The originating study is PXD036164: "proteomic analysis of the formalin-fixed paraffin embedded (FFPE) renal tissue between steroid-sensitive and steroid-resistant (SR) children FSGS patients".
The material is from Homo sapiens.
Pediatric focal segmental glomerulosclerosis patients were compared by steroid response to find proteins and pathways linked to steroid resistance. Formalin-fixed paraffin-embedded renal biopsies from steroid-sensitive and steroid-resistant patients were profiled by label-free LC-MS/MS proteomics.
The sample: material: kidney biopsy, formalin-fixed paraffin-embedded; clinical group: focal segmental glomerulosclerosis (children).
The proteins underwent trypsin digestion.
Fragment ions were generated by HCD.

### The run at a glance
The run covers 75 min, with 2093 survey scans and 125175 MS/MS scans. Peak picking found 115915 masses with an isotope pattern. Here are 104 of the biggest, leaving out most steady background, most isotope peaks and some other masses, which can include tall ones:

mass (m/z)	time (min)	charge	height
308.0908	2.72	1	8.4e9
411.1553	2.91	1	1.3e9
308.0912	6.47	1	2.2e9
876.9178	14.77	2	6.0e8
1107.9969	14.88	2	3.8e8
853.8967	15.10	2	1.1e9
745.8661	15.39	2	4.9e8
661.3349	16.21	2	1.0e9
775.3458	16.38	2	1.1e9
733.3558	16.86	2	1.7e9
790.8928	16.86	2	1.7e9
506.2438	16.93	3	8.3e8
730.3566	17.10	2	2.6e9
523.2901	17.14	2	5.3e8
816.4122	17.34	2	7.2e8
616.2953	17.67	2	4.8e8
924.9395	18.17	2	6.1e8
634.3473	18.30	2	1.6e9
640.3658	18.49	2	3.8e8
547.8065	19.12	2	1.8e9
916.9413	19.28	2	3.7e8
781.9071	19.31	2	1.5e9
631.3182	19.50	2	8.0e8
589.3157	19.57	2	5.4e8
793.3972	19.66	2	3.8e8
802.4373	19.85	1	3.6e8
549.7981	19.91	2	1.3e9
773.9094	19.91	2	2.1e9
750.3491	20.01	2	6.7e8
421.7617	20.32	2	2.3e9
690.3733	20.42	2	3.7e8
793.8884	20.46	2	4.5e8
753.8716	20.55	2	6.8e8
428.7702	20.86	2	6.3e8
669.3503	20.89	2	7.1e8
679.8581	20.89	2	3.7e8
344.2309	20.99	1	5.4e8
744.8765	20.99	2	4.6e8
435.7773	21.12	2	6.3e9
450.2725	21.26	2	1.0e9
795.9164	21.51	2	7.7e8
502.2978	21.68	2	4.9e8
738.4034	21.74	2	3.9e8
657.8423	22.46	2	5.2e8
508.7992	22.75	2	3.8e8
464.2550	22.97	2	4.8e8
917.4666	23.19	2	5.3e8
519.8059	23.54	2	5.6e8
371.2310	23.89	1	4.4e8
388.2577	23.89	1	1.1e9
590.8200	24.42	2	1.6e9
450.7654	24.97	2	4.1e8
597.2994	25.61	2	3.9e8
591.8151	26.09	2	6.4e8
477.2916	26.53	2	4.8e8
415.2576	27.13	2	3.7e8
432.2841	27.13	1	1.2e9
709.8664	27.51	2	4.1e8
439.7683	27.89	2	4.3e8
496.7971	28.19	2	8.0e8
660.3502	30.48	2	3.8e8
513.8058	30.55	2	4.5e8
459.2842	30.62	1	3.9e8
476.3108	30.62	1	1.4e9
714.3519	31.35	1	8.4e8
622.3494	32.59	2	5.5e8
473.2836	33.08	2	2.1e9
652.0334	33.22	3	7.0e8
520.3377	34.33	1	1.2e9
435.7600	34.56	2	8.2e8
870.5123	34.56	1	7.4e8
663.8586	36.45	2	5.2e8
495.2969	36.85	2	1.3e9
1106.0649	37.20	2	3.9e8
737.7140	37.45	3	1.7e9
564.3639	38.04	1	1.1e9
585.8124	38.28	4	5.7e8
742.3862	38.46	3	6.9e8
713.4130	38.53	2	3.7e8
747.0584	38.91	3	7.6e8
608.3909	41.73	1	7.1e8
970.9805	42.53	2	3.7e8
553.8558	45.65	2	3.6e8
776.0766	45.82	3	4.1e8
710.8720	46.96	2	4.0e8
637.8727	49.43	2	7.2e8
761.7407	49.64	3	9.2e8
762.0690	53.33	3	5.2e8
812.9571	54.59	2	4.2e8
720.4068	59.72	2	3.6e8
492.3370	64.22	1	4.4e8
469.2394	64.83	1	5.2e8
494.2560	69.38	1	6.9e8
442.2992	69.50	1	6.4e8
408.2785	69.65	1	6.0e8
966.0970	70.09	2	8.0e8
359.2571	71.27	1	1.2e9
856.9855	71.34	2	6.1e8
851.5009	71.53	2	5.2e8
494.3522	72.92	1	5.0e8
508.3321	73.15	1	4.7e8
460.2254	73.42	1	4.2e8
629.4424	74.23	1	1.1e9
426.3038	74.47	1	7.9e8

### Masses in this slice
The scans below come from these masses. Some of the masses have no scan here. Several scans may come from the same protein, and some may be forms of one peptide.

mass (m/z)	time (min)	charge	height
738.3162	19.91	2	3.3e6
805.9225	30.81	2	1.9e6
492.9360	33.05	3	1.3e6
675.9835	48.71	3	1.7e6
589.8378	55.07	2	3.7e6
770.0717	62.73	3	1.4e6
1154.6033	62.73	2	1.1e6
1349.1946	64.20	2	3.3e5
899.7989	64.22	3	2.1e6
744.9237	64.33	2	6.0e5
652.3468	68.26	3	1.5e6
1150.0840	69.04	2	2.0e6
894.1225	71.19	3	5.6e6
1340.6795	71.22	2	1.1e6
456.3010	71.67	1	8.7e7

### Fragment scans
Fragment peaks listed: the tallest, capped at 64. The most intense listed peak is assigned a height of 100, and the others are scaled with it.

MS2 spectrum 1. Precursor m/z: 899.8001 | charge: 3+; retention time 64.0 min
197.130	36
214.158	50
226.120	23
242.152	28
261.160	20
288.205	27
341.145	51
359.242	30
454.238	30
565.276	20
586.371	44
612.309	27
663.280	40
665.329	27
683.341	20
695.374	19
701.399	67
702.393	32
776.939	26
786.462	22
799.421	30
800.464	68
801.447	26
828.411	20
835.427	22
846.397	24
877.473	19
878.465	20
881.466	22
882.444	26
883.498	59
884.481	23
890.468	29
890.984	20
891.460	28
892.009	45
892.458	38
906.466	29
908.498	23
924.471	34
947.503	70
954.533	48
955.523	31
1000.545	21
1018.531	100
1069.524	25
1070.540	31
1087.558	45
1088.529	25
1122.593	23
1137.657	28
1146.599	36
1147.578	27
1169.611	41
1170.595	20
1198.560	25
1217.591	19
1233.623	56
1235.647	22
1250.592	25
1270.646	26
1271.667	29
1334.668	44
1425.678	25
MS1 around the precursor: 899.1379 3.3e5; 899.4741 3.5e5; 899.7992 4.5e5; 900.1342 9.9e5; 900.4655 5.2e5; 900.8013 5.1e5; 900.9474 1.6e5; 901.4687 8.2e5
What each peak is: y2 +LR 288.205, y3 +A 359.242, y5 +NL 586.371, y6 +D 701.399, y7 +V 800.464, y8 +M(+15.99) 947.503, y9 +A 1018.531, y10 +Q 1146.599, y11 +S 1233.623, y12 +T 1334.668, b2 +QL 242.152, b6 695.374, b9 +GTA 924.471, b10 +Y 1087.558, b11 +Y 1250.592, y8-CH4SO 883.498, b8-H2O 835.427, b9-H2O 906.466, b10-H2O 1069.524, a2 214.158, precursor-CH4SO+++ 878.465, internal PQ 226.120, internal PQD 341.145
Candidate: QLPQDLGTAYYLTSQAM(+15.99)VDNLALR
How sure: 0.99

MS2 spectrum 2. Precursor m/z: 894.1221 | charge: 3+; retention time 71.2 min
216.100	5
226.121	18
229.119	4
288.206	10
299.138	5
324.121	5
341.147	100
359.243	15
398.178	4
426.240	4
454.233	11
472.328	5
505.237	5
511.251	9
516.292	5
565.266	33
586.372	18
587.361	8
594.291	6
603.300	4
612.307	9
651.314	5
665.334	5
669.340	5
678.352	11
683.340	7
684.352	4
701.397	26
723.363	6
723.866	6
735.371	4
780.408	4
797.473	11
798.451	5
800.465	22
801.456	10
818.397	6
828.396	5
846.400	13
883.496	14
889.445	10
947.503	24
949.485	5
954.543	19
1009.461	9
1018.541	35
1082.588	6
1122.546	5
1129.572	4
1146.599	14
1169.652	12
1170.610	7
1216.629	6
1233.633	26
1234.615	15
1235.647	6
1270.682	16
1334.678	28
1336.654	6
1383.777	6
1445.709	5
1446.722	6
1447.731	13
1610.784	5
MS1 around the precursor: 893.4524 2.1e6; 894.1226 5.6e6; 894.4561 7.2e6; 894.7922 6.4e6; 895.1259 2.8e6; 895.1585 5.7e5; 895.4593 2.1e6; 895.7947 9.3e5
Against scan 1, this peptide measures about 17.03 Da lighter. Recurring here: scan 1's y5, y6, y7, y8, y9, y10, y11 and y12. Shifted by that mass: scan 1's b6 to 678.352.
What each peak is: y2 +LR 288.206, y3 +A 359.243, y4 +L 472.328, y5 +N 586.372, y6 +D 701.397, y7 +V 800.465, y8 +M(+15.99) 947.503, y9 +A 1018.541, y10 +Q 1146.599, y11 +S 1233.633, y12 +T 1334.678, b5 565.266, b6 +L 678.352, b7 +G 735.371, b13 1447.731, y9-CH4SO 954.543, y10-NH3 1129.572, y12-CH4SO 1270.682, b9-H2O 889.445, internal SQ 216.100, internal PQ 226.121, internal DL 229.119, internal PQD 341.147, internal LPQD 454.233, internal PQDLG 511.251
Candidate: (-17.03)-QLPQDLGTAYYLTSQAM(+15.99)VDNLALR
How sure: 0.99

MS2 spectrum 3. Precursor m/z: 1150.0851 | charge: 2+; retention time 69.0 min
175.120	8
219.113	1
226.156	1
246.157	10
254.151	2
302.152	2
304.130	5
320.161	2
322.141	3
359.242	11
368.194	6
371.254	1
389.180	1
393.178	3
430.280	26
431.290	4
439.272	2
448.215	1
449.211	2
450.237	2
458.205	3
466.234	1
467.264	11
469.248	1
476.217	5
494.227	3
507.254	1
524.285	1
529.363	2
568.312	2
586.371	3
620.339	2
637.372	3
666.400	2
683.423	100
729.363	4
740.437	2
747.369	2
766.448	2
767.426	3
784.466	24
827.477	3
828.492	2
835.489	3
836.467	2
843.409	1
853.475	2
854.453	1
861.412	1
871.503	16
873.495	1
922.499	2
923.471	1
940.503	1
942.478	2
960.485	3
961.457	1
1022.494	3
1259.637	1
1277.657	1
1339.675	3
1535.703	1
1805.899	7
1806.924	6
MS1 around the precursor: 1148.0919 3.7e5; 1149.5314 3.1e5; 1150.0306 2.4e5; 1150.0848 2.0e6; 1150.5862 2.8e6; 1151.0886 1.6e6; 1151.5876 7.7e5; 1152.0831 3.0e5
What each peak is: y1 +R 175.120, y2 +A 246.157, y3 +L 359.242, y4 +A 430.280, y6 +GV 586.371, y7 +P 683.423, y8 +T 784.466, y9 +S 871.503, y10 +C(+47.98) 1022.494, y13 +GLF 1339.675, b3 +SSF 322.141, b4 +A 393.178, b5 +T 494.227, b8 +PGV 747.369, b9 +N 861.412, b10 +V 960.485, b13 +GLF 1277.657, y7-NH3 666.400, b3-H2O 304.130, b5-H2O 476.217, b8-H2O 729.363, b9-H2O 843.409, b10-H2O 942.478, b13-H2O 1259.637, a5 466.234, internal FA 219.113, internal PGV 254.151, internal FAT-H2O 302.152, internal FAT 320.161, internal PGVN 368.194, internal PGVNV 467.264, internal PGVNVG 524.285
Candidate: SSFATPGVNVGLFC(+47.98)STPGVALAR
How sure: 0.90

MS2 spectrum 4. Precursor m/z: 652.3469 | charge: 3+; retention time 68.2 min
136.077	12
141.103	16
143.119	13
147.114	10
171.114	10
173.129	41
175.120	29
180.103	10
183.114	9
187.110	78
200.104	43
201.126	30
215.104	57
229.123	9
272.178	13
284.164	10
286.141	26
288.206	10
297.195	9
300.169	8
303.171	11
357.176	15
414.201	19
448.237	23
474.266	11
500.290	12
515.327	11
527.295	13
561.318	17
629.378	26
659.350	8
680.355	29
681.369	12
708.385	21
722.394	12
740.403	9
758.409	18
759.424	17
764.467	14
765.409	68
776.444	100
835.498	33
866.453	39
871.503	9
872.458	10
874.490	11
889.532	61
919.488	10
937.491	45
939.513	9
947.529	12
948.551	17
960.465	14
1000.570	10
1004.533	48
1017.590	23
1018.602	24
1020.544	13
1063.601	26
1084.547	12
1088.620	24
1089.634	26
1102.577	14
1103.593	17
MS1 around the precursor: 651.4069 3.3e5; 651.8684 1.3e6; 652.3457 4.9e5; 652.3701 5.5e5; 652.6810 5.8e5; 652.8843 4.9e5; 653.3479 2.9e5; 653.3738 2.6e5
What each peak is: y1 +R 175.120, y3 +WS 448.237, y4 +I 561.318, y5 +F 708.385, y6 +G 765.409, y7 +T 866.453, y8 +A 937.491, y9 +M(+15.99) 1084.547, b2 +LS 201.126, b7 659.350, b8 +V 758.409, b9 +L 871.503, y8-H2O 919.488, b2-H2O 183.114, b3-H2O 284.164, b8-H2O 740.403, a2 173.129
Candidate: LSTAQSAVLM(+15.99)ATGFIWSR
How sure: 0.99
Likely also present: DVAQIFNNILR (2+), giving b2 215.104, b3 286.141, y2 288.206, b4 414.201, y5 629.378, y6 776.444, y7 889.532, y8 1017.590

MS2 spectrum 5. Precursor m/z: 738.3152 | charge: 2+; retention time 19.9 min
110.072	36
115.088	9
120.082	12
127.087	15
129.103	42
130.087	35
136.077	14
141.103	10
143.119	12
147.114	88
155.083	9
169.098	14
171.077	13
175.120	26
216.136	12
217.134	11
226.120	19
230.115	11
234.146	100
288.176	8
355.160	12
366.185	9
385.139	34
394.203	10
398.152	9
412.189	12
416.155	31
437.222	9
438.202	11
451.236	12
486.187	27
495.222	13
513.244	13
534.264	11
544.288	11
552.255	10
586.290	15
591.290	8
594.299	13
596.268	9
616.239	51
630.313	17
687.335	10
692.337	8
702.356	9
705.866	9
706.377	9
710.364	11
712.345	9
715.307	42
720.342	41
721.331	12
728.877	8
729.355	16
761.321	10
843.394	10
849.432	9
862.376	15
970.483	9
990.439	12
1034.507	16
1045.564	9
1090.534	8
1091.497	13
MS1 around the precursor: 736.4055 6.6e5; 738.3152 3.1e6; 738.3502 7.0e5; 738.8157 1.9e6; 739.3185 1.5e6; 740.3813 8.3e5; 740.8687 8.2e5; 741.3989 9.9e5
What each peak is: y1 +K 147.114, y2 +S 234.146, y3 +C(+47.98) 385.139, y4 +T 486.187, y6 +FQ 761.321, y8++ +EV 495.222, b3 +DYH 416.155, b5 +AE 616.239, b6 +V 715.307, b7 +F 862.376, b8 +Q 990.439, b9 +T 1091.497, y1-H2O 129.103, y1-NH3 130.087, y2-H2O 216.136, b3-H2O 398.152, internal QT 230.115, imm. H 110.072, imm. F 120.082, imm. Y 136.077
Candidate: DYHAEVFQTC(+47.98)SK
How sure: 0.90

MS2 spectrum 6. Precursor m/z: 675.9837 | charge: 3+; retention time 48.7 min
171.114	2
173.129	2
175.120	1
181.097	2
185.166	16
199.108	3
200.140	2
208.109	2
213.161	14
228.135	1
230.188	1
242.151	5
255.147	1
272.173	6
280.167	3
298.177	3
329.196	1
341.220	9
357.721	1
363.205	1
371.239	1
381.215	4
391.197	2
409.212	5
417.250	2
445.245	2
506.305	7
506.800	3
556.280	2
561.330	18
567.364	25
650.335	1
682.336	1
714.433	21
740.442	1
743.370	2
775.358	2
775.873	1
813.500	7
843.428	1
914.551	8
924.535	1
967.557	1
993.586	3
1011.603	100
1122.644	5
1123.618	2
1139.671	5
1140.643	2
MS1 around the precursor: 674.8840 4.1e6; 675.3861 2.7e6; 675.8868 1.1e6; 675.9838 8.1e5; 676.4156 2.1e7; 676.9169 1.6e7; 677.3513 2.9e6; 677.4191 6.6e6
What each peak is: y1 +R 175.120, y2 +P 272.173, y11++ 682.336, y12++ +W 775.358, y2-NH3 255.147, y12-CH4SO++ 743.370
Candidate: EM(+15.99)SLWESLGESWM(+15.99)RPR
How sure: 0.90
Likely also present: VLQPTVFPVVPR (2+), giving b2 213.161, b3 341.220, y3 371.239, y5 567.364, y6 714.433, y7 813.500, y8 914.551, y9 1011.603

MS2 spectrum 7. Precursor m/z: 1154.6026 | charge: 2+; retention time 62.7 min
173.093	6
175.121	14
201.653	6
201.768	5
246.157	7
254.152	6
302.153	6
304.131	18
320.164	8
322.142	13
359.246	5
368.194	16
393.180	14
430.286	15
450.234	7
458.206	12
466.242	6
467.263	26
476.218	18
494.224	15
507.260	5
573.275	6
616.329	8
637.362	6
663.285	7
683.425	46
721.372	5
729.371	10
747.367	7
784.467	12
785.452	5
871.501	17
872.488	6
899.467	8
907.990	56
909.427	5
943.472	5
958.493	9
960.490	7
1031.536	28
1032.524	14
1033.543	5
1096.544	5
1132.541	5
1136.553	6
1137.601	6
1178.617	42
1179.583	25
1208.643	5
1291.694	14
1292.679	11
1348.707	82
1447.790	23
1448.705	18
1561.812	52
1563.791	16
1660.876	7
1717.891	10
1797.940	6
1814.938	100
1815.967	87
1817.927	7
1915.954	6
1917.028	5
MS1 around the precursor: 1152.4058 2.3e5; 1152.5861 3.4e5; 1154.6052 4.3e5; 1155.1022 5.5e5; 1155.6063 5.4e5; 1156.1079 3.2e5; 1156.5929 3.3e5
Relative to scan 3, the neutral mass is about 9.03 Da heavier. Recurring here: scan 3's b10, y1, y2, y3, y4, y7, y8 and y9. Moved by the same mass: that scan's y10 to 1031.536, y13 to 1348.707.
What each peak is: y1 +R 175.121, y2 +A 246.157, y3 +L 359.246, y4 +A 430.286, y7 +PGV 683.425, y8 +T 784.467, y9 +S 871.501, y10 +C(+57.02) 1031.536, y11 +F 1178.617, y12 +L 1291.694, y13 +G 1348.707, y14 +V 1447.790, y15 +N 1561.812, y16 +V 1660.876, y17 +G 1717.891, y18 +P 1814.938, y18++ 907.990, y19++ +T 958.493, b3 +SSF 322.142, b4 +A 393.180, b5 +T 494.224, b8 +PGV 747.367, b10 +NV 960.490, y18-NH3 1797.940, y18-NH3++ 899.467, b3-H2O 304.131, b5-H2O 476.218, b6-H2O 573.275, b8-H2O 729.371, b10-NH3 943.472, internal AT 173.093, internal PGV 254.152, internal FAT-H2O 302.153, internal FAT 320.164, internal PGVN 368.194, internal PGVNV 467.263
Candidate: SSFATPGVNVGLFC(+57.02)STPGVALAR
How sure: 0.99

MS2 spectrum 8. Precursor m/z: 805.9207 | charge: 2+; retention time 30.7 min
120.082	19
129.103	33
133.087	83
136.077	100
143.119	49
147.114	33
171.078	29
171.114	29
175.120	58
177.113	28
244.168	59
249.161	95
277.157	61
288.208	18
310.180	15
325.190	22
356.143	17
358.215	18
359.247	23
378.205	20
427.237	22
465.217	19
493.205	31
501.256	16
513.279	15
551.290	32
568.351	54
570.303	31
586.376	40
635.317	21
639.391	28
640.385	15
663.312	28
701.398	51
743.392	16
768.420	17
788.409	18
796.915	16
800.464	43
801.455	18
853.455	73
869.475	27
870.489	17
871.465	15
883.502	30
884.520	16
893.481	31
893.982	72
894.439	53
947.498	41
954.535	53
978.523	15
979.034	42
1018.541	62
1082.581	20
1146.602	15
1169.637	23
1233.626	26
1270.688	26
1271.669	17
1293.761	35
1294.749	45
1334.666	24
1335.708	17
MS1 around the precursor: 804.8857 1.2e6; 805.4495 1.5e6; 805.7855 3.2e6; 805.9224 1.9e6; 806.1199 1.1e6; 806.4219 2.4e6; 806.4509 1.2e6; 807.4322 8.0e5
Against scan 1, the neutral mass is about 1086.55 Da lighter. The peaks in common include scan 1's y5, y6, y7, y8, y9, y10, y11 and y12.
What each peak is: y1 +R 175.120, y2 +L 288.208, y3 +A 359.247, y5 +NL 586.376, y6 +D 701.398, y7 +V 800.464, y8 +M(+15.99) 947.498, y9 +A 1018.541, y10 +Q 1146.602, y11 +S 1233.626, y12 +T 1334.666, b2 +YL 277.157, b3 +T 378.205, y8-CH4SO 883.502, y9-NH3++ 501.256, y11-CH4SO 1169.637, y12-CH4SO 1270.688, a2 249.161, precursor-H2O++ 796.915, imm. Y 136.077
Candidate: YLTSQAM(+15.99)VDNLALR
How sure: 0.99

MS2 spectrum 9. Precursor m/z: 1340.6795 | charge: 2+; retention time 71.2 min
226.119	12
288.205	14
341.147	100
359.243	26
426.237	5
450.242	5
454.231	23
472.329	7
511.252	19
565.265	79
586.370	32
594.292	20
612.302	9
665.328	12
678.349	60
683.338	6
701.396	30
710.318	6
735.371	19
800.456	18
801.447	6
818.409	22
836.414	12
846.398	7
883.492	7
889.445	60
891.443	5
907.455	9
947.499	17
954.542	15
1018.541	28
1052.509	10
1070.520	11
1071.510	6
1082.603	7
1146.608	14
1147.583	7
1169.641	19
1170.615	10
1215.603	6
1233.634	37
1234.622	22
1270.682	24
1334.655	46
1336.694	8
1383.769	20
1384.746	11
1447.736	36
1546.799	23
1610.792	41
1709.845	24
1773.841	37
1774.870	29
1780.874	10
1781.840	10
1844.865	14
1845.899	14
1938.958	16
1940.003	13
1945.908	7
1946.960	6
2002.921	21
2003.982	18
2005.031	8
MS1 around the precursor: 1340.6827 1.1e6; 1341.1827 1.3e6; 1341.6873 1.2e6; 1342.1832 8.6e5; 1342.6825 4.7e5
The same neutral mass as scan 2, in a different charge state and at about the same time. Shared peaks include that scan's y4, y5, y6, y7, y8, y9, y10 and y11.
What each peak is: y2 +LR 288.205, y3 +A 359.243, y4 +L 472.329, y5 +N 586.370, y6 +D 701.396, y7 +V 800.456, y8 +M(+15.99) 947.499, y9 +A 1018.541, y10 +Q 1146.608, y11 +S 1233.634, b4 450.242, b5 +D 565.265, b6 +L 678.349, b7 +G 735.371, b8 +T 836.414, b9 +A 907.455, b10 +Y 1070.520, b13 +YLT 1447.736, y9-CH4SO 954.542, y10-CH4SO 1082.603, y11-CH4SO 1169.641, y12-CH4SO 1270.682, y13-CH4SO 1383.769, b8-H2O 818.409, b9-H2O 889.445, b10-H2O 1052.509, internal PQ 226.119, internal PQD 341.147, internal LPQD 454.231, internal PQDLG 511.252, internal PQDLGT 612.302
Candidate: (-17.03)-QLPQDLGTAYYLTSQAM(+15.99)VDNLALR
How sure: 0.99

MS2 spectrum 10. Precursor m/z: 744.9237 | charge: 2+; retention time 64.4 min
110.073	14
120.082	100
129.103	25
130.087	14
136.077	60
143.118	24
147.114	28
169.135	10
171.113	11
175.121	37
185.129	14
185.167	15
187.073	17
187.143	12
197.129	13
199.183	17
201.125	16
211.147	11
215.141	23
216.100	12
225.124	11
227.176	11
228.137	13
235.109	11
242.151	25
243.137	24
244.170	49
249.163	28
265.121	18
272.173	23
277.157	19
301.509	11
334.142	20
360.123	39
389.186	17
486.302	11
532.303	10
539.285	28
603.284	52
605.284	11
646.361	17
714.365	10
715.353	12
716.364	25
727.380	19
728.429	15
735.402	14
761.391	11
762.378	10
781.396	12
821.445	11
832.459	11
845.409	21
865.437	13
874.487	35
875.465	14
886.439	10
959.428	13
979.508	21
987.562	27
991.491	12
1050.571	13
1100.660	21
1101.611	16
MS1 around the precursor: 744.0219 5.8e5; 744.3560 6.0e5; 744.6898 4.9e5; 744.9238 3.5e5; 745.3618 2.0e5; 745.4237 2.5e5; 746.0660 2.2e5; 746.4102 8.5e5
What each peak is: y1 +R 175.121, y2 +P 272.173, y5 +NFI 646.361, y6 +D 761.391, y7 +I 874.487, y8 +I 987.562, y9 +L 1100.660, b2 +LQ 242.151, b3 +M(+15.99) 389.186, b6 +LII 728.429, b2-NH3 225.124, imm. F 120.082
Candidate: LQM(+15.99)LIIDNFIPR
How sure: 0.99

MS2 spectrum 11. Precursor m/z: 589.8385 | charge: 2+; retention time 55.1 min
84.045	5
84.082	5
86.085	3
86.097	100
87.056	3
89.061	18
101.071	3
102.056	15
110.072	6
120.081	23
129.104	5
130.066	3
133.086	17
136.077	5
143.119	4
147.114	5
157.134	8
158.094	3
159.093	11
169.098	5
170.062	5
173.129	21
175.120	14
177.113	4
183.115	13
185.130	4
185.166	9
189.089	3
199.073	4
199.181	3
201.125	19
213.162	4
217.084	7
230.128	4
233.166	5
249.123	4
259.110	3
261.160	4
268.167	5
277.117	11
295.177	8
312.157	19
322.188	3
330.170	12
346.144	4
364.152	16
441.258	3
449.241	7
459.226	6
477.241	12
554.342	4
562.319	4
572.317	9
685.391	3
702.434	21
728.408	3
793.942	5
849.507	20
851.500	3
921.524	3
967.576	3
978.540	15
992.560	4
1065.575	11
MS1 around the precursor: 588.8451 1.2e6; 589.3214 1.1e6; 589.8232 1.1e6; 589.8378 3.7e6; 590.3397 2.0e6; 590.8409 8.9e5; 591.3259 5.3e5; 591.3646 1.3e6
What each peak is: y1 +R 175.120, y2 +F 322.188, y5++ +PAV 295.177, y6 +I 702.434, y7 +F 849.507, y8 +E 978.540, y9 +S 1065.575, b2 +LS 201.125, b3 +E 330.170, b4 +F 477.241, y1-NH3 158.094, b2-H2O 183.115, b3-H2O 312.157, b4-H2O 459.226, b5-H2O 572.317, a2 173.129, a4 449.241, internal PA 169.098, internal SE-CO 189.089, internal SE-H2O 199.073, internal SE 217.084, internal FI-CO 233.166, internal EF-CO 249.123, internal EF-H2O 259.110, internal FI 261.160, internal PAV 268.167, internal EF 277.117, internal SEF-H2O 346.144, internal SEF 364.152, imm. E-H2O 84.045, imm. L/I 86.097, imm. E 102.056, imm. F 120.081
Candidate: LSEFIPAVFR
How sure: 0.99

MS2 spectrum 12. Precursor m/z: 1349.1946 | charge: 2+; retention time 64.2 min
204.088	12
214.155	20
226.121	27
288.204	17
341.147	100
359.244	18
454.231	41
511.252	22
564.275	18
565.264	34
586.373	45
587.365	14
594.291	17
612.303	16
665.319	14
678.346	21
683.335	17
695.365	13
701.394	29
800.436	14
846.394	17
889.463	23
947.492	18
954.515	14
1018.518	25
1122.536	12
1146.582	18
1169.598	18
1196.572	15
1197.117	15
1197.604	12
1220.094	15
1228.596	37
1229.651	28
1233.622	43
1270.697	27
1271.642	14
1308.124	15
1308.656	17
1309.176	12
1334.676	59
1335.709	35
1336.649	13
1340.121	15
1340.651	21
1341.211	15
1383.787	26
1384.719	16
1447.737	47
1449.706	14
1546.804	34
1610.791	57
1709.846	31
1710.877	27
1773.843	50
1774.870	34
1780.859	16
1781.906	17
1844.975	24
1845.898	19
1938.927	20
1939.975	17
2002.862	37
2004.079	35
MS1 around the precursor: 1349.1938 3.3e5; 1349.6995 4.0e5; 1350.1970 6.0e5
The same neutral mass as scan 1, at another charge and at about the same time. Shared peaks include scan 1's y3, y5, y6, y8, y9, y10, y11 and y12.
What each peak is: y2 +LR 288.204, y3 +A 359.244, y5 +NL 586.373, y6 +D 701.394, y8 +M(+15.99)V 947.492, y9 +A 1018.518, y10 +Q 1146.582, y11 +S 1233.622, y12 +T 1334.676, y13 +L 1447.737, y14 +Y 1610.791, y15 +Y 1773.843, y22++ 1228.596, b6 695.365, y14-CH4SO 1546.804, y22-NH3++ 1220.094, b5-H2O 564.275, b5-NH3 565.264, b6-NH3 678.346, a2 214.155, precursor-NH3++ 1340.651, internal AYYL 511.252
Candidate: QLPQDLGTAYYLTSQAM(+15.99)VDNLALR
How sure: 0.99

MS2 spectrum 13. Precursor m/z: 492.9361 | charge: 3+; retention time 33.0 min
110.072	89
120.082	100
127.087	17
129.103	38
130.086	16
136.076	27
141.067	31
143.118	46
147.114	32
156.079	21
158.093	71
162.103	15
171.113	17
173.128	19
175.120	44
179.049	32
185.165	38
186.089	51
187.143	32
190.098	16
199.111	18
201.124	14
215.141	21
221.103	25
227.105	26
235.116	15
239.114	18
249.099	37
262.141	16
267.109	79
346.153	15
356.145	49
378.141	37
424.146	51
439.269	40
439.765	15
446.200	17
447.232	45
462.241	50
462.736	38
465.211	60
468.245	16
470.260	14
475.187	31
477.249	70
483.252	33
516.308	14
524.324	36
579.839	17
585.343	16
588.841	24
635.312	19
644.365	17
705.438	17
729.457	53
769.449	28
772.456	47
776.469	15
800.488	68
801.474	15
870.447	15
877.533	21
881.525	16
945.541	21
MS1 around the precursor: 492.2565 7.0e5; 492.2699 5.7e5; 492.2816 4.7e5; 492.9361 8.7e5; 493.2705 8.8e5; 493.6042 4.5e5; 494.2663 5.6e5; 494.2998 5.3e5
What each peak is: y1 +R 175.120, y5 705.438, y6 +A 776.469, y7 +T 877.533, y7++ 439.269, y9++ +GI 524.324, y10++ +E 588.841, y1-NH3 158.093, y10-H2O++ 579.839, y11-NH3++ 644.365, imm. F 120.082
Candidate: DGQEGITAFLQK(+14.02)R
How sure: 0.85
Not ruled out: other, 0.15

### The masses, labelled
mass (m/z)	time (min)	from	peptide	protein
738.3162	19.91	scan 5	DYHAEVFQTC(+47.98)SK	ECHDC3
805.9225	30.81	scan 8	YLTSQAM(+15.99)VDNLALR	ECHDC3
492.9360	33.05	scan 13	DGQEGITAFLQK(+14.02)R	ECHDC3
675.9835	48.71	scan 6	EM(+15.99)SLWESLGESWM(+15.99)RPR	EPS8L2
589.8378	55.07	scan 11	LSEFIPAVFR	WASHC5
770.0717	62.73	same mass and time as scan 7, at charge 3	SSFATPGVNVGLFC(+57.02)STPGVALAR	ECHDC3
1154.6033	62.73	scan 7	SSFATPGVNVGLFC(+57.02)STPGVALAR	ECHDC3
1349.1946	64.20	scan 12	QLPQDLGTAYYLTSQAM(+15.99)VDNLALR	ECHDC3
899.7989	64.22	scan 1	QLPQDLGTAYYLTSQAM(+15.99)VDNLALR	ECHDC3
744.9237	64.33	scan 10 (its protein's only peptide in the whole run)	LQM(+15.99)LIIDNFIPR	KIF3A (rests on one peptide)
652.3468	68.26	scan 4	LSTAQSAVLM(+15.99)ATGFIWSR	MPC2
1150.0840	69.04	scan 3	SSFATPGVNVGLFC(+47.98)STPGVALAR	ECHDC3
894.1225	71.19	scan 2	(-17.03)-QLPQDLGTAYYLTSQAM(+15.99)VDNLALR	ECHDC3
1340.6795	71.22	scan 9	(-17.03)-QLPQDLGTAYYLTSQAM(+15.99)VDNLALR	ECHDC3
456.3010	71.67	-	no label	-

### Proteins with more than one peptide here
- Scans 1, 2, 3, 5, 7, 8, 9, 12 and 13: 5 peptides of Enoyl-CoA hydratase domain-containing protein 3, mitochondrial (ECHDC3, Q96DC8). These scans cover residues 119-130, 170-192 and 258-294 of its 303 residues.